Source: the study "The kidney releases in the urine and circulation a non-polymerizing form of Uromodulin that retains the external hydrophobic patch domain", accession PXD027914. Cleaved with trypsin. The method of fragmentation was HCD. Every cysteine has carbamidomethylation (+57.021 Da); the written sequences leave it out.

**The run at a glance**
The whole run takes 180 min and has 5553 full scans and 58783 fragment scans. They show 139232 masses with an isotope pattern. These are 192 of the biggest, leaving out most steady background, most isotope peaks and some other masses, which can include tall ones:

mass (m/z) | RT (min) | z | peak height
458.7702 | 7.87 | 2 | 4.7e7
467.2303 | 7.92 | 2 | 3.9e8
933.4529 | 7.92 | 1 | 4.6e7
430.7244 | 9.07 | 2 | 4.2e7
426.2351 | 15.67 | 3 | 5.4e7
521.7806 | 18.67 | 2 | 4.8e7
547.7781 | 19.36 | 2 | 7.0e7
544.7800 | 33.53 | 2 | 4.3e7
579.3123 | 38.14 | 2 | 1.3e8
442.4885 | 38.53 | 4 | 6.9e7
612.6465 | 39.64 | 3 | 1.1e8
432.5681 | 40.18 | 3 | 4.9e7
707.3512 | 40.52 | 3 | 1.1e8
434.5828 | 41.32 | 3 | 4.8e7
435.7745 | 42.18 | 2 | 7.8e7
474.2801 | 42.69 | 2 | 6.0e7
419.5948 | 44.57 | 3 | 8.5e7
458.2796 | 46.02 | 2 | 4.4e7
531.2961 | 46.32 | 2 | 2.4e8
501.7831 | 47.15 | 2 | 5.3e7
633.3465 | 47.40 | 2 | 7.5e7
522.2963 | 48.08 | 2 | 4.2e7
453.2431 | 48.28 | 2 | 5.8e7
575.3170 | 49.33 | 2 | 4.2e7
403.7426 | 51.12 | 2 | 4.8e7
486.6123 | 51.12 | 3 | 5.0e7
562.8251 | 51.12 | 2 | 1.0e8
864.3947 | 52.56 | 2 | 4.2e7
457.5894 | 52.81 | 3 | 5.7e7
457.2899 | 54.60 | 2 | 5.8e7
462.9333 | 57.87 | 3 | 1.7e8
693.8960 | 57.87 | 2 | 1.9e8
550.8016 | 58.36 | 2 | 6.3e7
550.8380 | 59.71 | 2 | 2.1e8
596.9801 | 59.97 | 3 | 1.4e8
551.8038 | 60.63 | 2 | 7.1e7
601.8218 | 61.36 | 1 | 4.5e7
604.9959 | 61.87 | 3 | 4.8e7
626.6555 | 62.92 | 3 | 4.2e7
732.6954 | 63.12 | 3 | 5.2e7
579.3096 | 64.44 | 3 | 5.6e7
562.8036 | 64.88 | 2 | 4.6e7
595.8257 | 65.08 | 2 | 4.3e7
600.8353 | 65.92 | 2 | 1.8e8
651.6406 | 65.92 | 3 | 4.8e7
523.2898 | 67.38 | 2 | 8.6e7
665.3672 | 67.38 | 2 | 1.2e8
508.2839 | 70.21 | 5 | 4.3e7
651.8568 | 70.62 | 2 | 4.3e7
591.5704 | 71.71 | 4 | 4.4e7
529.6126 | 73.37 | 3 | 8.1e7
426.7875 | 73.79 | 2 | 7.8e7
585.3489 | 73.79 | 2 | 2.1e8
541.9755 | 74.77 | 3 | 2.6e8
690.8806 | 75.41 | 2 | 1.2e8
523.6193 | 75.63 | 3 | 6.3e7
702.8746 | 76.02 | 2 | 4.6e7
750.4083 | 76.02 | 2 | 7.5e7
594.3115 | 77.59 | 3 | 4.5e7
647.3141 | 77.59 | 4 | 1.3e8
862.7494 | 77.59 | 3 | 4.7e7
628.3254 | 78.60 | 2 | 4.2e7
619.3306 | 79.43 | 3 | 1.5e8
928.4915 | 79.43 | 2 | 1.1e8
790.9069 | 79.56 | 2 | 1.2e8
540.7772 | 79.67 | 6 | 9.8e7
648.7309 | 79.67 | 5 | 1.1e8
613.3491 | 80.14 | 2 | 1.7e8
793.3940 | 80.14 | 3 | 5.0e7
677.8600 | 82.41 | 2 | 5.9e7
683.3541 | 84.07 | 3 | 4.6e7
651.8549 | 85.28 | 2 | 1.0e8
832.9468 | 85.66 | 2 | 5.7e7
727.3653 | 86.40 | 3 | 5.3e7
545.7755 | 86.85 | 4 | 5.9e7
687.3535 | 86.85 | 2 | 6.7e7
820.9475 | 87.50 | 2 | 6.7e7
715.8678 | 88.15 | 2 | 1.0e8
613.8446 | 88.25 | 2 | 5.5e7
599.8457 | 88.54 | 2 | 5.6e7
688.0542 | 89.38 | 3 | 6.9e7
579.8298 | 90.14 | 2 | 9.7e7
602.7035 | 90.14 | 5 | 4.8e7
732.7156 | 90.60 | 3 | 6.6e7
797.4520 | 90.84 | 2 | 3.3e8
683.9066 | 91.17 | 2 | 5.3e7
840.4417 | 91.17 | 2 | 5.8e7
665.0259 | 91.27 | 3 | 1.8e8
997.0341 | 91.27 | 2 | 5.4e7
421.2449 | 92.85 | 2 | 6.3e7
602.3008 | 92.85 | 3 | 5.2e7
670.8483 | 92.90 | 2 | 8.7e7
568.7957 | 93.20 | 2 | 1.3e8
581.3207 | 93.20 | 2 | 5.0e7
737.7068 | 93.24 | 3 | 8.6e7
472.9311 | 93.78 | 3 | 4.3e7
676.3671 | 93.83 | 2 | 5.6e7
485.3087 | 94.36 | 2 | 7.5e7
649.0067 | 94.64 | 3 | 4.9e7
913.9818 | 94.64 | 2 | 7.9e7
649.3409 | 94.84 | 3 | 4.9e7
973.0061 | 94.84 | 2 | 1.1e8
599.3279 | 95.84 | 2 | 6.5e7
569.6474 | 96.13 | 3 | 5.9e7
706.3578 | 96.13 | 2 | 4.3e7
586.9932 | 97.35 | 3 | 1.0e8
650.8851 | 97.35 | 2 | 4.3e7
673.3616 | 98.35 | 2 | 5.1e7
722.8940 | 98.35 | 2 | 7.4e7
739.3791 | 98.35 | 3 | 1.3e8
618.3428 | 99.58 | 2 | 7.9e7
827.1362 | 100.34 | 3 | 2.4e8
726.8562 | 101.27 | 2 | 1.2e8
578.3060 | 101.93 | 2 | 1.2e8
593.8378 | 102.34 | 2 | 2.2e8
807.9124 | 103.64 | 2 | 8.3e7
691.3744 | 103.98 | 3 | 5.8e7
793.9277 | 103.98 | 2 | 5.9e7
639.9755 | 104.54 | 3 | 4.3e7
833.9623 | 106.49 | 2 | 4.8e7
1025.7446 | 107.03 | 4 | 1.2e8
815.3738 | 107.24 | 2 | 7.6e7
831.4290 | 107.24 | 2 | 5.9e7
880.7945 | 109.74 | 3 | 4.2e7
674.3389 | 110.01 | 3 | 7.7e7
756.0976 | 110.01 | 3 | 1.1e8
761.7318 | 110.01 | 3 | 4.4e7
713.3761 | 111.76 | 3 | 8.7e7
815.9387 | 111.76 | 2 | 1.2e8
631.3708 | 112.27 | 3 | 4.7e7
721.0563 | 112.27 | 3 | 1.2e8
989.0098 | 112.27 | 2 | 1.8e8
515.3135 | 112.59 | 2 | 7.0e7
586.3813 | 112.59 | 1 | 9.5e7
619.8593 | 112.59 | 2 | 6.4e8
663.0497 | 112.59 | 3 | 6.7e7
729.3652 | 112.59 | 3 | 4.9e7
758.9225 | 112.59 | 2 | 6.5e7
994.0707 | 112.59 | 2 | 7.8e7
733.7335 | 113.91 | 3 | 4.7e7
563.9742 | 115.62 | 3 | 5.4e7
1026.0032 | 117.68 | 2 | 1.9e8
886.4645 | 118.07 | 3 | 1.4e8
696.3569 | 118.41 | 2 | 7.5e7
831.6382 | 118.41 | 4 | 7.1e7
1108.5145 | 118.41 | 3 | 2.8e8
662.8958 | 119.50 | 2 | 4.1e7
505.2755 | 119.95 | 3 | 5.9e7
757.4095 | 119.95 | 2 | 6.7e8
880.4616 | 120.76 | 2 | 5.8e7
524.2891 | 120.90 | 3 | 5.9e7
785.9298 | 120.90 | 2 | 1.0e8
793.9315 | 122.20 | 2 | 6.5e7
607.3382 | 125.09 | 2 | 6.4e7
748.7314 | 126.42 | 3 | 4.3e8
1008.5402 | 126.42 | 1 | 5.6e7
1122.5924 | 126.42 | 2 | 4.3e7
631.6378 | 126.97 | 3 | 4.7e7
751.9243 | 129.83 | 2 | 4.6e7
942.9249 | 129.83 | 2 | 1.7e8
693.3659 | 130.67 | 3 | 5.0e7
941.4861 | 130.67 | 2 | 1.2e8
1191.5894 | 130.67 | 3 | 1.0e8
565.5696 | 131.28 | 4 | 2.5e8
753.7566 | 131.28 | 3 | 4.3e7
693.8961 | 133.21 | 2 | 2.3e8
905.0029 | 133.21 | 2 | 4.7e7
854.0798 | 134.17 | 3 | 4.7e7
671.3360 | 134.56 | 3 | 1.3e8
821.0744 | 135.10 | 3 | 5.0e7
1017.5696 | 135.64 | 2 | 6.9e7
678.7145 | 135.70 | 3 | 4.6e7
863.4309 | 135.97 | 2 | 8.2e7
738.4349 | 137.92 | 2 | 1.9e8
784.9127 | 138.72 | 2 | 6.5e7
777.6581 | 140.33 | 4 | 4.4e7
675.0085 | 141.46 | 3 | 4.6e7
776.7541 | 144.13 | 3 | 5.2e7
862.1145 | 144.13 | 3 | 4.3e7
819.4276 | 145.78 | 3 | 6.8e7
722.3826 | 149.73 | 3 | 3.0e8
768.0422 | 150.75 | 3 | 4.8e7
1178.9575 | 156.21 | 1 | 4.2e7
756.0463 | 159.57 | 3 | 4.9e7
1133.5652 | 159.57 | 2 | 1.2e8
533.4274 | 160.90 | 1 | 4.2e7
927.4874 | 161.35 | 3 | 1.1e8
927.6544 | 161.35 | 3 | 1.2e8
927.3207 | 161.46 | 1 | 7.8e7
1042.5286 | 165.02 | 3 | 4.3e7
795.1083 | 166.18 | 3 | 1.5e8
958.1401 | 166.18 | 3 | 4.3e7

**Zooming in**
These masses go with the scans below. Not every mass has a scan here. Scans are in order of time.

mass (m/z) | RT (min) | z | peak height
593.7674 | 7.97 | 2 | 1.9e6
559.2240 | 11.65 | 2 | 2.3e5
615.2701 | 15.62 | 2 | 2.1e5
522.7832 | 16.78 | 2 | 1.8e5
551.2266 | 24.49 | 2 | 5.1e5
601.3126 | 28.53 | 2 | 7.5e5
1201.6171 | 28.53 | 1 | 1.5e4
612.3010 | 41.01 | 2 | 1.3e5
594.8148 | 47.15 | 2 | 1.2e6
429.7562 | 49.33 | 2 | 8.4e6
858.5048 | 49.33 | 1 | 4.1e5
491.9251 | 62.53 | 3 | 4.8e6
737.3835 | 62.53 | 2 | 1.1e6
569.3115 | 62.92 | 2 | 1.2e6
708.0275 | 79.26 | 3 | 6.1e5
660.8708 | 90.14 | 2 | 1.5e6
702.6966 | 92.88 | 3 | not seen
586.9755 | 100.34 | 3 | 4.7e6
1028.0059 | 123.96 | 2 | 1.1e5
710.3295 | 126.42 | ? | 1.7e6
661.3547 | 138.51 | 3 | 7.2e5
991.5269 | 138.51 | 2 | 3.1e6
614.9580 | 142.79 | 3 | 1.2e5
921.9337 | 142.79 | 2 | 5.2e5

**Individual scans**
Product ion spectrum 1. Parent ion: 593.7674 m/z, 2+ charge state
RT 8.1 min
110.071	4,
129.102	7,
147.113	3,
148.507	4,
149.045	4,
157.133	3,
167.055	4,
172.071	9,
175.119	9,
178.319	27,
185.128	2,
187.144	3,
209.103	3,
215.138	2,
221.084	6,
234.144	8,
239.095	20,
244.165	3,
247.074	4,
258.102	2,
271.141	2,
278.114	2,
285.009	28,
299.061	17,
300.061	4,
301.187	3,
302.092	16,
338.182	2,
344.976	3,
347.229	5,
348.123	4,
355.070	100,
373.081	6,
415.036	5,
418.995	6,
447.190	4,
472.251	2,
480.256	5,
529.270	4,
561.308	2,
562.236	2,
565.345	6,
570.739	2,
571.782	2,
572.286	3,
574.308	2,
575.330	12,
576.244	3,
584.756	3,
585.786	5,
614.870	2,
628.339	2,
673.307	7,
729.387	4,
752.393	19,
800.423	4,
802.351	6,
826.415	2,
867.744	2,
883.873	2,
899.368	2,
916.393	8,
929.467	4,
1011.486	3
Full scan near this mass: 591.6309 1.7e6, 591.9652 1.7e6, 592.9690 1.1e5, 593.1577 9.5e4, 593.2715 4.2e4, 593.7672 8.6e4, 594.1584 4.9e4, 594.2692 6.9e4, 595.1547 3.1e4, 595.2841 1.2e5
Candidate sequences: {"GNVNETEMHR": "more likely than not"}
Annotation:
110.071	4 = H immonium,
129.102	7 = ?,
147.113	3 = ?,
148.507	4 = ?,
149.045	4 = ?,
157.133	3 = ?,
167.055	4 = ?,
172.071	9 = b2,
175.119	9 = y1,
178.319	27 = ?,
185.128	2 = ?,
187.144	3 = ?,
209.103	3 = ?,
215.138	2 = ?,
221.084	6 = ?,
234.144	8 = ?,
239.095	20 = ?,
244.165	3 = ?,
247.074	4 = ?,
258.102	2 = ?,
271.141	2 = b3,
278.114	2 = ?,
285.009	28 = ?,
299.061	17 = ?,
300.061	4 = ?,
301.187	3 = ?,
302.092	16 = ?,
338.182	2 = ?,
344.976	3 = ?,
347.229	5 = ?,
348.123	4 = ?,
355.070	100 = ?,
373.081	6 = ?,
415.036	5 = ?,
418.995	6 = ?,
447.190	4 = ?,
472.251	2 = ?,
480.256	5 = ?,
529.270	4 = ?,
561.308	2 = ?,
562.236	2 = ?,
565.345	6 = ?,
570.739	2 = ?,
571.782	2 = ?,
572.286	3 = ?,
574.308	2 = ?,
575.330	12 = ?,
576.244	3 = ?,
584.756	3 = precursor-H2O++,
585.786	5 = ?,
614.870	2 = ?,
628.339	2 = ?,
673.307	7 = y5,
729.387	4 = ?,
752.393	19 = ?,
800.423	4 = ?,
802.351	6 = y6,
826.415	2 = ?,
867.744	2 = ?,
883.873	2 = ?,
899.368	2 = y7-NH3,
916.393	8 = y7,
929.467	4 = ?,
1011.486	3 = ?

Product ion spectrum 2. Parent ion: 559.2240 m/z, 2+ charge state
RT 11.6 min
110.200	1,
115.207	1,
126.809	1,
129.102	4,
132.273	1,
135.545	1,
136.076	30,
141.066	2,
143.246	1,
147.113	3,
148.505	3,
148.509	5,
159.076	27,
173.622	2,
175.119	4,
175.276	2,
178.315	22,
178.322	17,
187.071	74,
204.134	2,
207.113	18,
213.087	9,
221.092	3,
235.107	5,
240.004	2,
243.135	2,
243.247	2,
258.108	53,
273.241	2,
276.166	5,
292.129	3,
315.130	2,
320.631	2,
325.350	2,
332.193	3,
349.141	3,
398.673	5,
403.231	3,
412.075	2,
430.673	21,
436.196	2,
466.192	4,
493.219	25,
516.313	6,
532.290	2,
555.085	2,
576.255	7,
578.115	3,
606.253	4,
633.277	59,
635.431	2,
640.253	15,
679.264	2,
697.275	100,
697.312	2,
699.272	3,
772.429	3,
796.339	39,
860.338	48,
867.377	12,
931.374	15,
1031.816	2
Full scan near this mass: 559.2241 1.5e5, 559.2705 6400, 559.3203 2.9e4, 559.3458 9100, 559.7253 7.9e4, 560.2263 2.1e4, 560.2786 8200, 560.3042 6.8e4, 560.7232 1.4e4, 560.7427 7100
Candidate sequences: {"DAAYGM[Oxidation]GCTR": "almost certain"}
Annotation:
110.200	1 = ?,
115.207	1 = ?,
126.809	1 = ?,
129.102	4 = ?,
132.273	1 = ?,
135.545	1 = ?,
136.076	30 = Y immonium,
141.066	2 = ?,
143.246	1 = ?,
147.113	3 = ?,
148.505	3 = ?,
148.509	5 = ?,
159.076	27 = a2,
173.622	2 = ?,
175.119	4 = y1,
175.276	2 = ?,
178.315	22 = ?,
178.322	17 = ?,
187.071	74 = b2,
204.134	2 = ?,
207.113	18 = int AY-CO,
213.087	9 = ?,
221.092	3 = int YG,
235.107	5 = int AY,
240.004	2 = ?,
243.135	2 = ?,
243.247	2 = ?,
258.108	53 = b3,
273.241	2 = ?,
276.166	5 = y2,
292.129	3 = int AYG,
315.130	2 = ?,
320.631	2 = y5++,
325.350	2 = ?,
332.193	3 = ?,
349.141	3 = y6++,
398.673	5 = y7-CH4SO++,
403.231	3 = ?,
412.075	2 = ?,
430.673	21 = y7++,
436.196	2 = y3,
466.192	4 = y8++,
493.219	25 = y4,
516.313	6 = ?,
532.290	2 = ?,
555.085	2 = ?,
576.255	7 = y5-CH4SO,
578.115	3 = ?,
606.253	4 = ?,
633.277	59 = y6-CH4SO,
635.431	2 = ?,
640.253	15 = y5,
679.264	2 = y6-H2O,
697.275	100 = y6,
697.312	2 = ?,
699.272	3 = ?,
772.429	3 = ?,
796.339	39 = y7-CH4SO,
860.338	48 = y7,
867.377	12 = y8-CH4SO,
931.374	15 = y8,
1031.816	2 = ?

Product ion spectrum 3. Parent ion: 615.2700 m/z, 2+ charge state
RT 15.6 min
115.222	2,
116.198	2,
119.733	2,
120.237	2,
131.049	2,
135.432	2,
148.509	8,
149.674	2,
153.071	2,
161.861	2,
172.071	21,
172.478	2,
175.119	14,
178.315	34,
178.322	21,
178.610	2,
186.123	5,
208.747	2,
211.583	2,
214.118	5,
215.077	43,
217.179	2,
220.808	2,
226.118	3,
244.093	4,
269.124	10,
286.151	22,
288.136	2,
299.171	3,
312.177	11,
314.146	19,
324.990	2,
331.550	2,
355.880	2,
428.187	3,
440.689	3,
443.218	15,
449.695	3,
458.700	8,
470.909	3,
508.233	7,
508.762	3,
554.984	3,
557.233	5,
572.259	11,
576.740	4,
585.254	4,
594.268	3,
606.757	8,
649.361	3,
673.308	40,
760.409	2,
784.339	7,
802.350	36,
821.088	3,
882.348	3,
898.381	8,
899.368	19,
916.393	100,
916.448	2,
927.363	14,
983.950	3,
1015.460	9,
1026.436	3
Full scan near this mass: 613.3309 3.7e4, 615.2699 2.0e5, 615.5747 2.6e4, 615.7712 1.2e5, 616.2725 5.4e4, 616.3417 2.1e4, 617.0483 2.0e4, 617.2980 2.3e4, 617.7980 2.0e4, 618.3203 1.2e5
Candidate sequences: {"[Carbamyl]-GNVNETEMHR": "highly likely"}
Annotation:
115.222	2 = ?,
116.198	2 = ?,
119.733	2 = ?,
120.237	2 = ?,
131.049	2 = ?,
135.432	2 = ?,
148.509	8 = ?,
149.674	2 = ?,
153.071	2 = ?,
161.861	2 = ?,
172.071	21 = ?,
172.478	2 = ?,
175.119	14 = y1,
178.315	34 = ?,
178.322	21 = ?,
178.610	2 = ?,
186.123	5 = int NV-CO,
208.747	2 = ?,
211.583	2 = ?,
214.118	5 = int NV,
215.077	43 = b2,
217.179	2 = ?,
220.808	2 = ?,
226.118	3 = ?,
244.093	4 = int NE,
269.124	10 = ?,
286.151	22 = a3,
288.136	2 = ?,
299.171	3 = ?,
312.177	11 = y2,
314.146	19 = b3,
324.990	2 = ?,
331.550	2 = ?,
355.880	2 = ?,
428.187	3 = b4,
440.689	3 = ?,
443.218	15 = y3,
449.695	3 = y7-H2O++,
458.700	8 = y7++,
470.909	3 = ?,
508.233	7 = y8++,
508.762	3 = ?,
554.984	3 = ?,
557.233	5 = b5,
572.259	11 = y4,
576.740	4 = ?,
585.254	4 = ?,
594.268	3 = ?,
606.757	8 = precursor-NH3++,
649.361	3 = ?,
673.308	40 = y5,
760.409	2 = ?,
784.339	7 = y6-H2O,
802.350	36 = y6,
821.088	3 = ?,
882.348	3 = ?,
898.381	8 = y7-H2O,
899.368	19 = y7-NH3,
916.393	100 = y7,
916.448	2 = ?,
927.363	14 = ?,
983.950	3 = ?,
1015.460	9 = y8,
1026.436	3 = ?

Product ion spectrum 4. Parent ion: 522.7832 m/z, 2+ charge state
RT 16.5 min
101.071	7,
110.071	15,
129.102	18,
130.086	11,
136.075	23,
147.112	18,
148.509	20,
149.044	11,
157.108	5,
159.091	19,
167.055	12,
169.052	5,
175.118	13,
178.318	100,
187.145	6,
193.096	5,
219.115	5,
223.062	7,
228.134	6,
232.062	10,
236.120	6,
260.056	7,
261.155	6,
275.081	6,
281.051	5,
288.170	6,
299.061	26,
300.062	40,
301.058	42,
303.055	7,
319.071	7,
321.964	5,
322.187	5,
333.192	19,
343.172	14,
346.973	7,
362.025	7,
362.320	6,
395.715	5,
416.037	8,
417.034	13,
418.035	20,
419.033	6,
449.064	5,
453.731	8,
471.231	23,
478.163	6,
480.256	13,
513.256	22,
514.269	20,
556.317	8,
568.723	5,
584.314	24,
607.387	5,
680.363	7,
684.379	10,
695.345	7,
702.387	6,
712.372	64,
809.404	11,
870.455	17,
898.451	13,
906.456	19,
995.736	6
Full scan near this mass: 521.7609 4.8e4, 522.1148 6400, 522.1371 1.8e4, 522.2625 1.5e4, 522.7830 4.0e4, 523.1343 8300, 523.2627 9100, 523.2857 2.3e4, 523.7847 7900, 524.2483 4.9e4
Candidate sequences: {"RADQIQWK": "almost certain"}
Annotation:
101.071	7 = Q immonium,
110.071	15 = ?,
129.102	18 = y1-H2O,
130.086	11 = y1-NH3,
136.075	23 = ?,
147.112	18 = y1,
148.509	20 = ?,
149.044	11 = ?,
157.108	5 = ?,
159.091	19 = W immonium,
167.055	12 = ?,
169.052	5 = ?,
175.118	13 = ?,
178.318	100 = ?,
187.145	6 = ?,
193.096	5 = ?,
219.115	5 = ?,
223.062	7 = ?,
228.134	6 = ?,
232.062	10 = ?,
236.120	6 = b4++,
260.056	7 = ?,
261.155	6 = ?,
275.081	6 = ?,
281.051	5 = ?,
288.170	6 = ?,
299.061	26 = ?,
300.062	40 = ?,
301.058	42 = ?,
303.055	7 = ?,
319.071	7 = ?,
321.964	5 = ?,
322.187	5 = ?,
333.192	19 = y2,
343.172	14 = b3,
346.973	7 = ?,
362.025	7 = ?,
362.320	6 = ?,
395.715	5 = ?,
416.037	8 = ?,
417.034	13 = ?,
418.035	20 = ?,
419.033	6 = ?,
449.064	5 = ?,
453.731	8 = ?,
471.231	23 = b4,
478.163	6 = ?,
480.256	13 = ?,
513.256	22 = ?,
514.269	20 = precursor-NH3++,
556.317	8 = a5,
568.723	5 = ?,
584.314	24 = b5,
607.387	5 = ?,
680.363	7 = ?,
684.379	10 = a6,
695.345	7 = b6-NH3,
702.387	6 = y5,
712.372	64 = b6,
809.404	11 = ?,
870.455	17 = a7,
898.451	13 = b7,
906.456	19 = ?,
995.736	6 = ?

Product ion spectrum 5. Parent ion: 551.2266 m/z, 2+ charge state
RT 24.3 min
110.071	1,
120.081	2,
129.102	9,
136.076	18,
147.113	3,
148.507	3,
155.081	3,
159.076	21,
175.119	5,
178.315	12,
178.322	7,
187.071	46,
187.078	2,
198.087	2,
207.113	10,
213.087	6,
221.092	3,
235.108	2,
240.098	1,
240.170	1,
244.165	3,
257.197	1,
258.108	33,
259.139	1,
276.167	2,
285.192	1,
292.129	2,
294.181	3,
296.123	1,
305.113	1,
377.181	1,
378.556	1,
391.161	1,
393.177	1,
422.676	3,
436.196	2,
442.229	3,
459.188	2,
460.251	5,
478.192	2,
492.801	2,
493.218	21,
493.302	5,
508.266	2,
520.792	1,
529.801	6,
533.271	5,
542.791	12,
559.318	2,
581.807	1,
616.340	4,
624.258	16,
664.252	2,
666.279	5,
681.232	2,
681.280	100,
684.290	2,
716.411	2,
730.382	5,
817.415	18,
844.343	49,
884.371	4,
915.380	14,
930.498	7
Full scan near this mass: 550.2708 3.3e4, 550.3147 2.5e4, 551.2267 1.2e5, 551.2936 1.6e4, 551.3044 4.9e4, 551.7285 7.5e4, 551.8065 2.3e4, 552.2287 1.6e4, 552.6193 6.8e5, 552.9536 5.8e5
Relative to scan 2, the neutral mass is about 15.99 Da lighter. The peaks in common include that scan's b2, b3, y1, y2, y3 and y4. Shifted by that mass, divided by the ion's charge: scan 2's y5 to 624.258, y6 to 681.280, y7 to 844.343, y7++ to 422.676, y8 to 915.380.
Candidate sequences: {"DAAYGMGCTR": "almost certain"}
Annotation:
110.071	1 = ?,
120.081	2 = ?,
129.102	9 = ?,
136.076	18 = Y immonium,
147.113	3 = ?,
148.507	3 = ?,
155.081	3 = ?,
159.076	21 = a2,
175.119	5 = y1,
178.315	12 = ?,
178.322	7 = ?,
187.071	46 = b2,
187.078	2 = ?,
198.087	2 = ?,
207.113	10 = int AY-CO,
213.087	6 = ?,
221.092	3 = int YG,
235.108	2 = int AY,
240.098	1 = b3-H2O,
240.170	1 = ?,
244.165	3 = ?,
257.197	1 = ?,
258.108	33 = b3,
259.139	1 = y2-NH3,
276.167	2 = y2,
285.192	1 = ?,
292.129	2 = int AYG,
294.181	3 = ?,
296.123	1 = ?,
305.113	1 = ?,
377.181	1 = ?,
378.556	1 = ?,
391.161	1 = ?,
393.177	1 = ?,
422.676	3 = y7++,
436.196	2 = y3,
442.229	3 = ?,
459.188	2 = ?,
460.251	5 = ?,
478.192	2 = b5,
492.801	2 = ?,
493.218	21 = y4,
493.302	5 = ?,
508.266	2 = ?,
520.792	1 = ?,
529.801	6 = ?,
533.271	5 = ?,
542.791	12 = ?,
559.318	2 = ?,
581.807	1 = ?,
616.340	4 = ?,
624.258	16 = y5,
664.252	2 = y6-NH3,
666.279	5 = ?,
681.232	2 = ?,
681.280	100 = y6,
684.290	2 = ?,
716.411	2 = ?,
730.382	5 = ?,
817.415	18 = ?,
844.343	49 = y7,
884.371	4 = ?,
915.380	14 = y8,
930.498	7 = ?

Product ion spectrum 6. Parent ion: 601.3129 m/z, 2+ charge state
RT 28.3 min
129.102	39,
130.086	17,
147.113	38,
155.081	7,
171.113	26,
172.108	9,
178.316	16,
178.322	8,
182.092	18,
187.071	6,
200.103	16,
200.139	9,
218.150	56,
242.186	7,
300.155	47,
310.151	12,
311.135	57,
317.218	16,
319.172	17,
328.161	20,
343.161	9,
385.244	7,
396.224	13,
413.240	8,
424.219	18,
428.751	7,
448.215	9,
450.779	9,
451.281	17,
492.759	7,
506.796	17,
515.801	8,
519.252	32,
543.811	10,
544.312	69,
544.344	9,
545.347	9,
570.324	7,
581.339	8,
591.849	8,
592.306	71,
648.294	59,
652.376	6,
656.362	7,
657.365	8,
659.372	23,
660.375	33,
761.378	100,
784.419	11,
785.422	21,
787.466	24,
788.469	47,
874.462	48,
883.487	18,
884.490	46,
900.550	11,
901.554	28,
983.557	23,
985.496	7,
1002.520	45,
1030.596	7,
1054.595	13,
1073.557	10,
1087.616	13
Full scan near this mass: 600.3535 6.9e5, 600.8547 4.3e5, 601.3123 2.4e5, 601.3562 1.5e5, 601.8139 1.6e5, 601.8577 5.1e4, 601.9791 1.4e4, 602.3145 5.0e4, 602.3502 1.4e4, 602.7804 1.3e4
Candidate sequences: {"QAQILEAEGSR": "almost certain"}
Annotation:
129.102	39 = ?,
130.086	17 = ?,
147.113	38 = ?,
155.081	7 = ?,
171.113	26 = ?,
172.108	9 = a2,
178.316	16 = ?,
178.322	8 = ?,
182.092	18 = b2-H2O,
187.071	6 = ?,
200.103	16 = b2,
200.139	9 = ?,
218.150	56 = ?,
242.186	7 = ?,
300.155	47 = ?,
310.151	12 = b3-H2O,
311.135	57 = b3-NH3,
317.218	16 = ?,
319.172	17 = y3,
328.161	20 = b3,
343.161	9 = ?,
385.244	7 = ?,
396.224	13 = ?,
413.240	8 = ?,
424.219	18 = b4-NH3,
428.751	7 = ?,
448.215	9 = y4,
450.779	9 = ?,
451.281	17 = ?,
492.759	7 = y9-H2O++,
506.796	17 = ?,
515.801	8 = ?,
519.252	32 = y5,
543.811	10 = ?,
544.312	69 = ?,
544.344	9 = ?,
545.347	9 = ?,
570.324	7 = ?,
581.339	8 = ?,
591.849	8 = ?,
592.306	71 = precursor-H2O++,
648.294	59 = y6,
652.376	6 = ?,
656.362	7 = ?,
657.365	8 = ?,
659.372	23 = ?,
660.375	33 = ?,
761.378	100 = y7,
784.419	11 = ?,
785.422	21 = ?,
787.466	24 = ?,
788.469	47 = ?,
874.462	48 = y8,
883.487	18 = ?,
884.490	46 = ?,
900.550	11 = ?,
901.554	28 = ?,
983.557	23 = ?,
985.496	7 = y9-NH3,
1002.520	45 = y9,
1030.596	7 = ?,
1054.595	13 = ?,
1073.557	10 = y10,
1087.616	13 = ?
Looks chimeric with: LGELKDQVVAK (2+), giving y1 147.113, b2 171.113, y2 218.150, b3 300.155, y3 317.218, b4 413.240, y5 544.344, b6 656.362, y6 659.372, b7 784.419, y7 787.466, b8 883.487, y8 900.550

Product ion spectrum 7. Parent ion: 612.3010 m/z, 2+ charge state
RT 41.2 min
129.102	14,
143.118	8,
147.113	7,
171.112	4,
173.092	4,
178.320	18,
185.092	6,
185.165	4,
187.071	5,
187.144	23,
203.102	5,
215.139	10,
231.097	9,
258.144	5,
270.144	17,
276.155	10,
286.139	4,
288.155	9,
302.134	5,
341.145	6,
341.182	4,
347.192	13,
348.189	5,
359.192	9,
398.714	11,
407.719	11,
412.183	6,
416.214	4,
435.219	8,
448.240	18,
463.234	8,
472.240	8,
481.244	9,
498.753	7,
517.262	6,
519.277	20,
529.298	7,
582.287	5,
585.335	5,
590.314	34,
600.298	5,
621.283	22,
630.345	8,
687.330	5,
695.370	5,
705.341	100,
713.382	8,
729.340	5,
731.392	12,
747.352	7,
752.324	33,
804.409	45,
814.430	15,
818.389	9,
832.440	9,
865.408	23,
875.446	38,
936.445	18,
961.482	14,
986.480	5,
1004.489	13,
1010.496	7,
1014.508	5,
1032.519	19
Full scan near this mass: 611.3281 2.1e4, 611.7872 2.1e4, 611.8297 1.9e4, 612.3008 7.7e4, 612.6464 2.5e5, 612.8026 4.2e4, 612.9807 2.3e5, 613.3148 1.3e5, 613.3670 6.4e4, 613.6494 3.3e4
Candidate sequences: {"SSLALMGESGSGK": "almost certain"}
Annotation:
129.102	14 = y1-H2O,
143.118	8 = ?,
147.113	7 = y1,
171.112	4 = ?,
173.092	4 = ?,
178.320	18 = ?,
185.092	6 = ?,
185.165	4 = ?,
187.071	5 = ?,
187.144	23 = ?,
203.102	5 = ?,
215.139	10 = ?,
231.097	9 = ?,
258.144	5 = ?,
270.144	17 = b3-H2O,
276.155	10 = ?,
286.139	4 = ?,
288.155	9 = b3,
302.134	5 = ?,
341.145	6 = ?,
341.182	4 = b4-H2O,
347.192	13 = ?,
348.189	5 = y4,
359.192	9 = b4,
398.714	11 = ?,
407.719	11 = ?,
412.183	6 = ?,
416.214	4 = ?,
435.219	8 = y5,
448.240	18 = ?,
463.234	8 = ?,
472.240	8 = ?,
481.244	9 = ?,
498.753	7 = ?,
517.262	6 = ?,
519.277	20 = ?,
529.298	7 = ?,
582.287	5 = ?,
585.335	5 = ?,
590.314	34 = ?,
600.298	5 = ?,
621.283	22 = y7,
630.345	8 = ?,
687.330	5 = ?,
695.370	5 = ?,
705.341	100 = ?,
713.382	8 = ?,
729.340	5 = ?,
731.392	12 = ?,
747.352	7 = ?,
752.324	33 = y8,
804.409	45 = ?,
814.430	15 = ?,
818.389	9 = ?,
832.440	9 = ?,
865.408	23 = y9,
875.446	38 = ?,
936.445	18 = y10,
961.482	14 = ?,
986.480	5 = ?,
1004.489	13 = ?,
1010.496	7 = ?,
1014.508	5 = ?,
1032.519	19 = ?
Looks chimeric with: TLKGETTTEAVDAATAEK (3+), giving b2 215.139, y2 276.155, y3 347.192, y4 448.240, y5 519.277, b5 529.298, y6 590.314, b6 630.345, y7 705.341, b7 731.392, y8 804.409, b8 832.440, y9 875.446, b9 961.482, y10 1004.489, b10 1032.519

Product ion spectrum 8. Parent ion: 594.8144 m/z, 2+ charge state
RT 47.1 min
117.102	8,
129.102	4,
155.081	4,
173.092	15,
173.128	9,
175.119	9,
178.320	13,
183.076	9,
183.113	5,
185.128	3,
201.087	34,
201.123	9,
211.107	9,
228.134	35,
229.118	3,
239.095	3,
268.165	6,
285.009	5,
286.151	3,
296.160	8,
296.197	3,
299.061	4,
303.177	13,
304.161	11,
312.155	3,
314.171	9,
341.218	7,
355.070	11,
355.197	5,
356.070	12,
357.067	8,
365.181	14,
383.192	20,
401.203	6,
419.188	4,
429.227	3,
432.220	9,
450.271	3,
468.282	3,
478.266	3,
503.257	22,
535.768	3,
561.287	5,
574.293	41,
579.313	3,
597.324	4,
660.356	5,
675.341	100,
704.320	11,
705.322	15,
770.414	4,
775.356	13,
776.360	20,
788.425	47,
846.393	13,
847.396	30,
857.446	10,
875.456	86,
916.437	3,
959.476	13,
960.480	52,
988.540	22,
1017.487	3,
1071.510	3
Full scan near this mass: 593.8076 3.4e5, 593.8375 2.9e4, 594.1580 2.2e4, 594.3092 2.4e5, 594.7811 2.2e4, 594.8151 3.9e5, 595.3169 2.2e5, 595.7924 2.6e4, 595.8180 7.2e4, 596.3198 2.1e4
Candidate sequences: {"EALSLTAAEQR": "almost certain"}
Annotation:
117.102	8 = ?,
129.102	4 = ?,
155.081	4 = ?,
173.092	15 = a2,
173.128	9 = int LS-CO,
175.119	9 = y1,
178.320	13 = ?,
183.076	9 = b2-H2O,
183.113	5 = int LS-H2O,
185.128	3 = int AL,
201.087	34 = b2,
201.123	9 = int LS,
211.107	9 = ?,
228.134	35 = ?,
229.118	3 = ?,
239.095	3 = ?,
268.165	6 = ?,
285.009	5 = ?,
286.151	3 = y2-NH3,
296.160	8 = b3-H2O,
296.197	3 = ?,
299.061	4 = ?,
303.177	13 = y2,
304.161	11 = ?,
312.155	3 = ?,
314.171	9 = b3,
341.218	7 = ?,
355.070	11 = ?,
355.197	5 = ?,
356.070	12 = ?,
357.067	8 = ?,
365.181	14 = ?,
383.192	20 = b4-H2O,
401.203	6 = b4,
419.188	4 = ?,
429.227	3 = y8-H2O++,
432.220	9 = y3,
450.271	3 = ?,
468.282	3 = ?,
478.266	3 = ?,
503.257	22 = y4,
535.768	3 = ?,
561.287	5 = ?,
574.293	41 = y5,
579.313	3 = ?,
597.324	4 = b6-H2O,
660.356	5 = ?,
675.341	100 = y6,
704.320	11 = ?,
705.322	15 = ?,
770.414	4 = y7-H2O,
775.356	13 = ?,
776.360	20 = ?,
788.425	47 = y7,
846.393	13 = ?,
847.396	30 = ?,
857.446	10 = y8-H2O,
875.456	86 = y8,
916.437	3 = ?,
959.476	13 = ?,
960.480	52 = ?,
988.540	22 = y9,
1017.487	3 = ?,
1071.510	3 = ?

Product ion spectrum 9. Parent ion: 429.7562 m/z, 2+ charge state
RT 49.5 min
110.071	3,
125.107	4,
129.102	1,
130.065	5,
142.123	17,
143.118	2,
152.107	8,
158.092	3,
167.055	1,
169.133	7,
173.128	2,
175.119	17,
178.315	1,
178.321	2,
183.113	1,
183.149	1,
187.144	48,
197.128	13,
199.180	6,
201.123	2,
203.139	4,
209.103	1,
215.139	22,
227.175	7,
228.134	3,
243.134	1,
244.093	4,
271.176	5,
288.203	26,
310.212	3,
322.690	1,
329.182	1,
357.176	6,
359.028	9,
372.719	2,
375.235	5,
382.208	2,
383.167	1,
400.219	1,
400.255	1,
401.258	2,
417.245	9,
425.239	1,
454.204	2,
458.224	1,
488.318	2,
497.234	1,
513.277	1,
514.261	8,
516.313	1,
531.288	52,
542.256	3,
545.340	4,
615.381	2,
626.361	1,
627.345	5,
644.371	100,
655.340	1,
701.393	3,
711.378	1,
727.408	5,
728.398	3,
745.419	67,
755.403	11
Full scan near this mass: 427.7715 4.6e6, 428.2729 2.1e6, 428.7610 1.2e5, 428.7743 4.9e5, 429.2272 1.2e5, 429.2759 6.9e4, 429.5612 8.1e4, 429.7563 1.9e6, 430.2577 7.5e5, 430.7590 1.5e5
Candidate sequences: {"LTLNELR": "highly likely"}
Annotation:
110.071	3 = ?,
125.107	4 = ?,
129.102	1 = ?,
130.065	5 = ?,
142.123	17 = ?,
143.118	2 = ?,
152.107	8 = ?,
158.092	3 = y1-NH3,
167.055	1 = ?,
169.133	7 = ?,
173.128	2 = ?,
175.119	17 = y1,
178.315	1 = ?,
178.321	2 = ?,
183.113	1 = ?,
183.149	1 = ?,
187.144	48 = a2,
197.128	13 = b2-H2O,
199.180	6 = ?,
201.123	2 = ?,
203.139	4 = ?,
209.103	1 = ?,
215.139	22 = b2,
227.175	7 = ?,
228.134	3 = int LN,
243.134	1 = int EL,
244.093	4 = int NE,
271.176	5 = y2-NH3,
288.203	26 = y2,
310.212	3 = b3-H2O,
322.690	1 = y5++,
329.182	1 = int TLN,
357.176	6 = int LNE,
359.028	9 = ?,
372.719	2 = ?,
375.235	5 = ?,
382.208	2 = ?,
383.167	1 = ?,
400.219	1 = y3-NH3,
400.255	1 = ?,
401.258	2 = ?,
417.245	9 = y3,
425.239	1 = b4-NH3,
454.204	2 = ?,
458.224	1 = int TLNE,
488.318	2 = ?,
497.234	1 = ?,
513.277	1 = y4-H2O,
514.261	8 = y4-NH3,
516.313	1 = ?,
531.288	52 = y4,
542.256	3 = ?,
545.340	4 = ?,
615.381	2 = ?,
626.361	1 = y5-H2O,
627.345	5 = y5-NH3,
644.371	100 = y5,
655.340	1 = ?,
701.393	3 = ?,
711.378	1 = ?,
727.408	5 = y6-H2O,
728.398	3 = y6-NH3,
745.419	67 = y6,
755.403	11 = ?
Looks chimeric with: SSAHAWTGLSLR (3+), giving y3 375.235, b4 383.167, b5 454.204, y4 488.318, y5 545.340

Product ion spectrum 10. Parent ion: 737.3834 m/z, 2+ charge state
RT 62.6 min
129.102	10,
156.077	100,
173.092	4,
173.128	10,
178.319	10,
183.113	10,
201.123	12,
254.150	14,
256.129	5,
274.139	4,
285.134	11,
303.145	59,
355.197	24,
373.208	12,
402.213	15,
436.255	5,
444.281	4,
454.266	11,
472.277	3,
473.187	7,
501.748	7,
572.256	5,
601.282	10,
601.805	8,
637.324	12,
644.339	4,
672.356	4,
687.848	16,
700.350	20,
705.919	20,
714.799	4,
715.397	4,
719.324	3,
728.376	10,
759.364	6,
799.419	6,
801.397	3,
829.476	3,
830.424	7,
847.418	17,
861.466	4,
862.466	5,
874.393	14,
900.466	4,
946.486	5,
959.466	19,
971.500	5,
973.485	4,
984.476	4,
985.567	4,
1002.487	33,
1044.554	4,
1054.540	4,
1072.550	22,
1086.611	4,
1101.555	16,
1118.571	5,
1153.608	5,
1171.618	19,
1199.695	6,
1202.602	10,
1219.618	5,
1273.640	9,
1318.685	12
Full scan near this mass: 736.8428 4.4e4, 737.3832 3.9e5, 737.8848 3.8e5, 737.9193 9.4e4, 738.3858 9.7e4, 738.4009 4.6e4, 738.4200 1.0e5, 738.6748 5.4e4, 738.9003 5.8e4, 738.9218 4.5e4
Candidate sequences: {"VTATVKDDEIVFH": "almost certain"}
Annotation:
129.102	10 = ?,
156.077	100 = y1,
173.092	4 = int TA,
173.128	10 = a2,
178.319	10 = ?,
183.113	10 = b2-H2O,
201.123	12 = b2,
254.150	14 = b3-H2O,
256.129	5 = int TAT-H2O,
274.139	4 = int TAT,
285.134	11 = y2-H2O,
303.145	59 = y2,
355.197	24 = b4-H2O,
373.208	12 = b4,
402.213	15 = y3,
436.255	5 = ?,
444.281	4 = a5,
454.266	11 = b5-H2O,
472.277	3 = b5,
473.187	7 = int DDEI,
501.748	7 = y8++,
572.256	5 = ?,
601.282	10 = ?,
601.805	8 = y10++,
637.324	12 = y11++,
644.339	4 = y5,
672.356	4 = ?,
687.848	16 = y12++,
700.350	20 = ?,
705.919	20 = ?,
714.799	4 = ?,
715.397	4 = b7,
719.324	3 = ?,
728.376	10 = precursor-H2O++,
759.364	6 = y6,
799.419	6 = ?,
801.397	3 = ?,
829.476	3 = ?,
830.424	7 = b8,
847.418	17 = ?,
861.466	4 = ?,
862.466	5 = ?,
874.393	14 = y7,
900.466	4 = ?,
946.486	5 = ?,
959.466	19 = b9,
971.500	5 = ?,
973.485	4 = ?,
984.476	4 = y8-H2O,
985.567	4 = ?,
1002.487	33 = y8,
1044.554	4 = a10,
1054.540	4 = b10-H2O,
1072.550	22 = b10,
1086.611	4 = ?,
1101.555	16 = y9,
1118.571	5 = ?,
1153.608	5 = b11-H2O,
1171.618	19 = b11,
1199.695	6 = ?,
1202.602	10 = y10,
1219.618	5 = ?,
1273.640	9 = y11,
1318.685	12 = b12
Looks chimeric with: KM[Oxidation]LTGVNVLADAVK (2+), giving y8 829.476, y10 985.567, y11 1086.611, y12 1199.695

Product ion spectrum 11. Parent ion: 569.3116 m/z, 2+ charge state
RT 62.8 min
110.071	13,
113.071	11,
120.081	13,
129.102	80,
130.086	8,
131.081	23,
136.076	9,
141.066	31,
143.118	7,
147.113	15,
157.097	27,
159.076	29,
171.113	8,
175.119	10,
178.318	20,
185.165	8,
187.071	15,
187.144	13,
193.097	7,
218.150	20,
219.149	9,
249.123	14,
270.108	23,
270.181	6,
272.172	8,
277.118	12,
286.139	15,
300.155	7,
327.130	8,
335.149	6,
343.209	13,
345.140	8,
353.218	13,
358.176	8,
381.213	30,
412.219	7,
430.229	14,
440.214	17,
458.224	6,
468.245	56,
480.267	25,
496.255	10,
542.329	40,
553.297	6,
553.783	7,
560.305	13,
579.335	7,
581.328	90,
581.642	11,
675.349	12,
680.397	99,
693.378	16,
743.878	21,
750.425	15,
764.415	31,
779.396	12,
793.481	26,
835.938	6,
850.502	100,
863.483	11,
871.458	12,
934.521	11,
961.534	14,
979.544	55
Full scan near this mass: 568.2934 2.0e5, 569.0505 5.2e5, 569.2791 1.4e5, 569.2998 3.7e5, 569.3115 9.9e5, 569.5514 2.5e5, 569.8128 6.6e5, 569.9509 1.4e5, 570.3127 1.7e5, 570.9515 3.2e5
Candidate sequences: {"GTEGLVLSYAK": "almost certain"}
Annotation:
110.071	13 = ?,
113.071	11 = ?,
120.081	13 = ?,
129.102	80 = y1-H2O,
130.086	8 = y1-NH3,
131.081	23 = a2,
136.076	9 = Y immonium,
141.066	31 = b2-H2O,
143.118	7 = int GL-CO,
147.113	15 = y1,
157.097	27 = ?,
159.076	29 = b2,
171.113	8 = int GL,
175.119	10 = ?,
178.318	20 = ?,
185.165	8 = ?,
187.071	15 = int EG,
187.144	13 = ?,
193.097	7 = ?,
218.150	20 = y2,
219.149	9 = ?,
249.123	14 = ?,
270.108	23 = b3-H2O,
270.181	6 = int GLV,
272.172	8 = ?,
277.118	12 = ?,
286.139	15 = ?,
300.155	7 = int EGL,
327.130	8 = b4-H2O,
335.149	6 = ?,
343.209	13 = ?,
345.140	8 = b4,
353.218	13 = ?,
358.176	8 = ?,
381.213	30 = y3,
412.219	7 = ?,
430.229	14 = a5,
440.214	17 = b5-H2O,
458.224	6 = b5,
468.245	56 = y4,
480.267	25 = ?,
496.255	10 = ?,
542.329	40 = ?,
553.297	6 = ?,
553.783	7 = ?,
560.305	13 = precursor-H2O++,
579.335	7 = ?,
581.328	90 = y5,
581.642	11 = ?,
675.349	12 = ?,
680.397	99 = y6,
693.378	16 = ?,
743.878	21 = ?,
750.425	15 = ?,
764.415	31 = ?,
779.396	12 = ?,
793.481	26 = y7,
835.938	6 = ?,
850.502	100 = y8,
863.483	11 = ?,
871.458	12 = ?,
934.521	11 = ?,
961.534	14 = y9-H2O,
979.544	55 = y9
Looks chimeric with: GVEFVALAHGDDKAVANVHAPR (4+), giving b2 157.097, y1 175.119, y2 272.172, b3 286.139, y3 343.209, y4 480.267, y5 579.335, y6 693.378, y7 764.415, y8 863.483, y9 934.521

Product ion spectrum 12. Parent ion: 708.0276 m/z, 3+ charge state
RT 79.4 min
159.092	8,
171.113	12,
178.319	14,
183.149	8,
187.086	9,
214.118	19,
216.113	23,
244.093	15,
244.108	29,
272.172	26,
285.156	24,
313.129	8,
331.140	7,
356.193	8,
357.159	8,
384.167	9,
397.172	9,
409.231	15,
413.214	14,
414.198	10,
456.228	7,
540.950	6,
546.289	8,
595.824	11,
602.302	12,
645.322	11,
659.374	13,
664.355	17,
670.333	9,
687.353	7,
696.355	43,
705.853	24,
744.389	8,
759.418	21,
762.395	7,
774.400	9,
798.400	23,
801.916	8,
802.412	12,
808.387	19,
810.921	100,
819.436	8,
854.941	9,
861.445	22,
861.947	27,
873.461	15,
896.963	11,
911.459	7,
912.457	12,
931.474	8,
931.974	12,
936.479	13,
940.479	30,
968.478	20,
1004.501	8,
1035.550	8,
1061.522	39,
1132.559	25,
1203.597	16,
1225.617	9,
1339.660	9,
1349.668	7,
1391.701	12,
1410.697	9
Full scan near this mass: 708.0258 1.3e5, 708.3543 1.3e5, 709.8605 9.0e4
Candidate sequences: {"AVQDLGFPCVVKPVM[Oxidation]SSSGK": "about even", "AVENLGFPCVVKPVM[Oxidation]SSSGK": "about even"}
The evidence is split between these peptides.
Annotation, assuming the first:
159.092	8 = ?,
171.113	12 = b2,
178.319	14 = ?,
183.149	8 = ?,
187.086	9 = ?,
214.118	19 = ?,
216.113	23 = ?,
244.093	15 = ?,
244.108	29 = ?,
272.172	26 = ?,
285.156	24 = ?,
313.129	8 = ?,
331.140	7 = ?,
356.193	8 = ?,
357.159	8 = ?,
384.167	9 = ?,
397.172	9 = b4-NH3,
409.231	15 = ?,
413.214	14 = ?,
414.198	10 = b4,
456.228	7 = ?,
540.950	6 = ?,
546.289	8 = ?,
595.824	11 = ?,
602.302	12 = ?,
645.322	11 = ?,
659.374	13 = ?,
664.355	17 = y13-CH4SO++,
670.333	9 = ?,
687.353	7 = y13-H2O++,
696.355	43 = y13++,
705.853	24 = ?,
744.389	8 = y8-CH4SO,
759.418	21 = ?,
762.395	7 = ?,
774.400	9 = ?,
798.400	23 = y15++,
801.916	8 = ?,
802.412	12 = ?,
808.387	19 = y8,
810.921	100 = ?,
819.436	8 = ?,
854.941	9 = y16++,
861.445	22 = ?,
861.947	27 = ?,
873.461	15 = ?,
896.963	11 = ?,
911.459	7 = ?,
912.457	12 = y17++,
931.474	8 = ?,
931.974	12 = ?,
936.479	13 = y9,
940.479	30 = ?,
968.478	20 = ?,
1004.501	8 = ?,
1035.550	8 = y10,
1061.522	39 = ?,
1132.559	25 = ?,
1203.597	16 = ?,
1225.617	9 = ?,
1339.660	9 = ?,
1349.668	7 = ?,
1391.701	12 = y13,
1410.697	9 = ?

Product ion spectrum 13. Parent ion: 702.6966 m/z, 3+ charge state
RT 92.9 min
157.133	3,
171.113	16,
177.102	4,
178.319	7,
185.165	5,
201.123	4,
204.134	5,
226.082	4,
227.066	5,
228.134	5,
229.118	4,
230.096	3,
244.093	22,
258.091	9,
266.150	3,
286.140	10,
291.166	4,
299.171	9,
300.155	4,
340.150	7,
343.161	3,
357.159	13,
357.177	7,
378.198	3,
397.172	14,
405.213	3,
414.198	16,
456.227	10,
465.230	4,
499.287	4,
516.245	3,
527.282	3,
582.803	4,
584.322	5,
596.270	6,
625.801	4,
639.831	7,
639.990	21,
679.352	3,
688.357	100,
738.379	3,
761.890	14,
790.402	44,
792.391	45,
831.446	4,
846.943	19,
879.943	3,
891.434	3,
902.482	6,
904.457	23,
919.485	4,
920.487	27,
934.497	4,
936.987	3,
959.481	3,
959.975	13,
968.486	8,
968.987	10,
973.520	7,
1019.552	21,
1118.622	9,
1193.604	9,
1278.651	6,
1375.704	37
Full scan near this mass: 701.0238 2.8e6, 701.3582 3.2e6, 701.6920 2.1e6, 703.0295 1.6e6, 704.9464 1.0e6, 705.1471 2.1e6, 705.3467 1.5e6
Candidate sequences: {"AVQDLGFPCVVKPVMSSSGK": "highly likely"}
Annotation:
157.133	3 = ?,
171.113	16 = b2,
177.102	4 = ?,
178.319	7 = ?,
185.165	5 = ?,
201.123	4 = int DL-CO,
204.134	5 = y2,
226.082	4 = ?,
227.066	5 = ?,
228.134	5 = int VQ,
229.118	4 = int DL,
230.096	3 = int PC-CO,
244.093	22 = int QD,
258.091	9 = int PC,
266.150	3 = ?,
286.140	10 = int DLG,
291.166	4 = y3,
299.171	9 = b3,
300.155	4 = ?,
340.150	7 = ?,
343.161	3 = int VQD,
357.159	13 = int PCV,
357.177	7 = int QDL,
378.198	3 = y4,
397.172	14 = b4-NH3,
405.213	3 = ?,
414.198	16 = b4,
456.227	10 = int PCVV,
465.230	4 = y5,
499.287	4 = a5,
516.245	3 = ?,
527.282	3 = b5,
582.803	4 = ?,
584.322	5 = int PCVVK,
596.270	6 = y6,
625.801	4 = ?,
639.831	7 = y12++,
639.990	21 = ?,
679.352	3 = y13-H2O++,
688.357	100 = y13++,
738.379	3 = ?,
761.890	14 = y14++,
790.402	44 = y15++,
792.391	45 = y8,
831.446	4 = ?,
846.943	19 = y16++,
879.943	3 = ?,
891.434	3 = ?,
902.482	6 = y9-H2O,
904.457	23 = y17++,
919.485	4 = ?,
920.487	27 = y9,
934.497	4 = ?,
936.987	3 = ?,
959.481	3 = y18-H2O++,
959.975	13 = y18-NH3++,
968.486	8 = y18++,
968.987	10 = y18++ M+1,
973.520	7 = ?,
1019.552	21 = y10,
1118.622	9 = y11,
1193.604	9 = ?,
1278.651	6 = y12,
1375.704	37 = y13

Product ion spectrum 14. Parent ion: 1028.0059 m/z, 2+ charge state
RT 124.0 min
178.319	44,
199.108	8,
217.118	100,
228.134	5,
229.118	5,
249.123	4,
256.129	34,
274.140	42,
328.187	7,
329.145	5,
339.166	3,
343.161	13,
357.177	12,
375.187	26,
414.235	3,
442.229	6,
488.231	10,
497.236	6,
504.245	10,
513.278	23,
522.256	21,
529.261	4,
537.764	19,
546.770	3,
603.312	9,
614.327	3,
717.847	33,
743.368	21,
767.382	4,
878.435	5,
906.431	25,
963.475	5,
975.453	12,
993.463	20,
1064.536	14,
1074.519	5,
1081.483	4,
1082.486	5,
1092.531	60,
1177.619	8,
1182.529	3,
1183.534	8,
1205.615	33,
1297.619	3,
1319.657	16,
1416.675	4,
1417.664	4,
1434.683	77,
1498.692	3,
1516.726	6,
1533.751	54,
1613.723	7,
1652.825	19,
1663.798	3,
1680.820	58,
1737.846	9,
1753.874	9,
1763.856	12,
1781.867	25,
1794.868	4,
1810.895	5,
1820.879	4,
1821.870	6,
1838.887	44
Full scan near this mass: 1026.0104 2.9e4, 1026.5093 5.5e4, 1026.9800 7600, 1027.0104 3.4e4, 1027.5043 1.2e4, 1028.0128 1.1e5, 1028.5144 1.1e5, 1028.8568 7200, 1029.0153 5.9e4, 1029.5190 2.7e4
Candidate sequences: {"RAVADTEYSVLNDVFTGPT": "almost certain"}
Annotation:
178.319	44 = ?,
199.108	8 = y2-H2O,
217.118	100 = y2,
228.134	5 = int LN,
229.118	5 = ?,
249.123	4 = int FT,
256.129	34 = y3-H2O,
274.140	42 = y3,
328.187	7 = ?,
329.145	5 = int NDV,
339.166	3 = ?,
343.161	13 = int LND,
357.177	12 = y4-H2O,
375.187	26 = y4,
414.235	3 = int SVLN,
442.229	6 = int VLND,
488.231	10 = b9-H2O++,
497.236	6 = b9++,
504.245	10 = y5-H2O,
513.278	23 = b5,
522.256	21 = y5,
529.261	4 = ?,
537.764	19 = b10-H2O++,
546.770	3 = b10++,
603.312	9 = b11++,
614.327	3 = b6,
717.847	33 = b13++,
743.368	21 = b7,
767.382	4 = b14++,
878.435	5 = a8,
906.431	25 = b8,
963.475	5 = y9,
975.453	12 = b9-H2O,
993.463	20 = b9,
1064.536	14 = a10,
1074.519	5 = b10-H2O,
1081.483	4 = ?,
1082.486	5 = ?,
1092.531	60 = b10,
1177.619	8 = a11,
1182.529	3 = ?,
1183.534	8 = ?,
1205.615	33 = b11,
1297.619	3 = ?,
1319.657	16 = b12,
1416.675	4 = b13-H2O,
1417.664	4 = b13-NH3,
1434.683	77 = b13,
1498.692	3 = ?,
1516.726	6 = b14-NH3,
1533.751	54 = b14,
1613.723	7 = ?,
1652.825	19 = a15,
1663.798	3 = b15-NH3,
1680.820	58 = b15,
1737.846	9 = ?,
1753.874	9 = a16,
1763.856	12 = b16-H2O,
1781.867	25 = b16,
1794.868	4 = ?,
1810.895	5 = a17,
1820.879	4 = b17-H2O,
1821.870	6 = b17-NH3,
1838.887	44 = b17

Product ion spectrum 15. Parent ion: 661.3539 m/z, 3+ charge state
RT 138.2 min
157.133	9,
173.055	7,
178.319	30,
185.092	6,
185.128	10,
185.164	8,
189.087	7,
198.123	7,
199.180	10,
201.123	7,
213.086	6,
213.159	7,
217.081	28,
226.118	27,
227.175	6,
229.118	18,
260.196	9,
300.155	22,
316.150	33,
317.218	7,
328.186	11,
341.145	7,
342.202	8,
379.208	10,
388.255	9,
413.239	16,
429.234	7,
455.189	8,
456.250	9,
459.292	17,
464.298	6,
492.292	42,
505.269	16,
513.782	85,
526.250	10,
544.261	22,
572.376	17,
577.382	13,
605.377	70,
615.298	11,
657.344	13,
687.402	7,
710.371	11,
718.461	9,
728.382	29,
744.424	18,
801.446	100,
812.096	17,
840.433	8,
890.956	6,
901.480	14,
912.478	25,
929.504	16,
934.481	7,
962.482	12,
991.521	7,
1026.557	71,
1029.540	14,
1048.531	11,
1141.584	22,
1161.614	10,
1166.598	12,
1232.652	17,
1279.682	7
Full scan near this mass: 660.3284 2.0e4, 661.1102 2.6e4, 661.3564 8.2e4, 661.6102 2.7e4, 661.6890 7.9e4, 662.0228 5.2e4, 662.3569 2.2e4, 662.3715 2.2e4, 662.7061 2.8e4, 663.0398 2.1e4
Candidate sequences: {"TDVLDLAIDPQGGDIAQLK": "almost certain"}
Annotation:
157.133	9 = int LA-CO,
173.055	7 = int GD,
178.319	30 = ?,
185.092	6 = int DP-CO,
185.128	10 = int LA,
185.164	8 = int VL-CO,
189.087	7 = a2,
198.123	7 = int PQ-CO,
199.180	10 = ?,
201.123	7 = int LD-CO,
213.086	6 = int DP,
213.159	7 = int VL,
217.081	28 = b2,
226.118	27 = int PQ,
227.175	6 = ?,
229.118	18 = int LD,
260.196	9 = y2,
300.155	22 = int DLA,
316.150	33 = b3,
317.218	7 = ?,
328.186	11 = int DVL,
341.145	7 = int DPQ,
342.202	8 = int LDL,
379.208	10 = ?,
388.255	9 = y3,
413.239	16 = int LDLA,
429.234	7 = b4,
455.189	8 = int PQGGD,
456.250	9 = y9-H2O++,
459.292	17 = y4,
464.298	6 = ?,
492.292	42 = ?,
505.269	16 = y10-NH3++,
513.782	85 = y10++,
526.250	10 = b5-H2O,
544.261	22 = b5,
572.376	17 = y5,
577.382	13 = ?,
605.377	70 = ?,
615.298	11 = ?,
657.344	13 = b6,
687.402	7 = y6,
710.371	11 = b7-H2O,
718.461	9 = ?,
728.382	29 = b7,
744.424	18 = y7,
801.446	100 = y8,
812.096	17 = ?,
840.433	8 = ?,
890.956	6 = ?,
901.480	14 = ?,
912.478	25 = y9-NH3,
929.504	16 = y9,
934.481	7 = ?,
962.482	12 = ?,
991.521	7 = precursor++,
1026.557	71 = y10,
1029.540	14 = ?,
1048.531	11 = ?,
1141.584	22 = y11,
1161.614	10 = ?,
1166.598	12 = ?,
1232.652	17 = ?,
1279.682	7 = ?

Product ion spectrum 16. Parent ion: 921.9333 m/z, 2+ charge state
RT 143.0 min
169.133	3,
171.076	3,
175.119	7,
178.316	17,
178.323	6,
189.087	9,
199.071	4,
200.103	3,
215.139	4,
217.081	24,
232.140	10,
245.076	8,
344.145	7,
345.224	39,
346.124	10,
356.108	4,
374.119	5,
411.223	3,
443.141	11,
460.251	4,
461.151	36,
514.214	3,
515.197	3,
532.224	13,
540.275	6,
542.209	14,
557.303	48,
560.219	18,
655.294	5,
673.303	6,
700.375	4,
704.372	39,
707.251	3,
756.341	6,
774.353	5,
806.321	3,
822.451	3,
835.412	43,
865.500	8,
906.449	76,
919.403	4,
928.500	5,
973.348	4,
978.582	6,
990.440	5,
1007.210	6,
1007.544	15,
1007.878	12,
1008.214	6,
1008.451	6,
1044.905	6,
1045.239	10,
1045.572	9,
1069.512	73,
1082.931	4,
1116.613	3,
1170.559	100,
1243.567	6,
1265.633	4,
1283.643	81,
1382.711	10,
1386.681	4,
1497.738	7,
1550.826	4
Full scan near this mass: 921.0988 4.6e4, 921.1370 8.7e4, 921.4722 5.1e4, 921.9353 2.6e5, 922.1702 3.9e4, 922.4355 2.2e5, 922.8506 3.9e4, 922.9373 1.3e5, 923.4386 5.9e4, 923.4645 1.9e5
Candidate sequences: {"SEEDVLTYAMFPDIGR": "almost certain"}
Annotation:
169.133	3 = ?,
171.076	3 = ?,
175.119	7 = y1,
178.316	17 = ?,
178.323	6 = ?,
189.087	9 = a2,
199.071	4 = b2-H2O,
200.103	3 = ?,
215.139	4 = int LT,
217.081	24 = b2,
232.140	10 = y2,
245.076	8 = int ED,
344.145	7 = int EDV,
345.224	39 = y3,
346.124	10 = b3,
356.108	4 = int EED-H2O,
374.119	5 = int EED,
411.223	3 = ?,
443.141	11 = b4-H2O,
460.251	4 = y4,
461.151	36 = b4,
514.214	3 = ?,
515.197	3 = ?,
532.224	13 = a5,
540.275	6 = y5-NH3,
542.209	14 = b5-H2O,
557.303	48 = y5,
560.219	18 = b5,
655.294	5 = b6-H2O,
673.303	6 = b6,
700.375	4 = ?,
704.372	39 = y6,
707.251	3 = ?,
756.341	6 = b7-H2O,
774.353	5 = b7,
806.321	3 = ?,
822.451	3 = ?,
835.412	43 = y7,
865.500	8 = ?,
906.449	76 = y8,
919.403	4 = b8-H2O,
928.500	5 = ?,
973.348	4 = ?,
978.582	6 = ?,
990.440	5 = b9-H2O,
1007.210	6 = ?,
1007.544	15 = ?,
1007.878	12 = ?,
1008.214	6 = ?,
1008.451	6 = b9,
1044.905	6 = ?,
1045.239	10 = ?,
1045.572	9 = ?,
1069.512	73 = y9,
1082.931	4 = ?,
1116.613	3 = ?,
1170.559	100 = y10,
1243.567	6 = ?,
1265.633	4 = y11-H2O,
1283.643	81 = y11,
1382.711	10 = y12,
1386.681	4 = ?,
1497.738	7 = y13,
1550.826	4 = ?
Looks chimeric with: TMVHDNCDCANEGESMAVLTEENVIAQLQHLR (4+), giving y7 865.500, b8 973.348, y8 978.582, y13 1550.826

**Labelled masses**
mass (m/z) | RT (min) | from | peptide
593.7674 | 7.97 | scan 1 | GNVNETEMHR (uncertain)
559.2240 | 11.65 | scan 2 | DAAYGM[Oxidation]GCTR
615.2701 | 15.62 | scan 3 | [Carbamyl]-GNVNETEMHR
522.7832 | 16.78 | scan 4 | RADQIQWK
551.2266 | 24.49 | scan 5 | DAAYGMGCTR
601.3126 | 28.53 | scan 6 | QAQILEAEGSR
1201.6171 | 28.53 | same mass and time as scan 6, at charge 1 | QAQILEAEGSR
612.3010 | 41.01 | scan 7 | SSLALMGESGSGK
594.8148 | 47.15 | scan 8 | EALSLTAAEQR
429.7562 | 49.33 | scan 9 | LTLNELR
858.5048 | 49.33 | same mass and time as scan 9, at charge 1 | LTLNELR
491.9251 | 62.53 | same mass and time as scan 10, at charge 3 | VTATVKDDEIVFH
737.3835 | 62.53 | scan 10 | VTATVKDDEIVFH
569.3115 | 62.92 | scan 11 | GTEGLVLSYAK
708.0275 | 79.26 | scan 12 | AVQDLGFPCVVKPVM[Oxidation]SSSGK (only a guess)
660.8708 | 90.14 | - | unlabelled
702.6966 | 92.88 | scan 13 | AVQDLGFPCVVKPVMSSSGK
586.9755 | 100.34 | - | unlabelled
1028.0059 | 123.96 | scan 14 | RAVADTEYSVLNDVFTGPT
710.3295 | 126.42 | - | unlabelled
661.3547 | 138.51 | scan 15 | TDVLDLAIDPQGGDIAQLK
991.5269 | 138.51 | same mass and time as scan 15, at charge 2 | TDVLDLAIDPQGGDIAQLK
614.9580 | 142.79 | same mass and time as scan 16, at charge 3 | SEEDVLTYAMFPDIGR
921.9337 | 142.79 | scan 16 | SEEDVLTYAMFPDIGR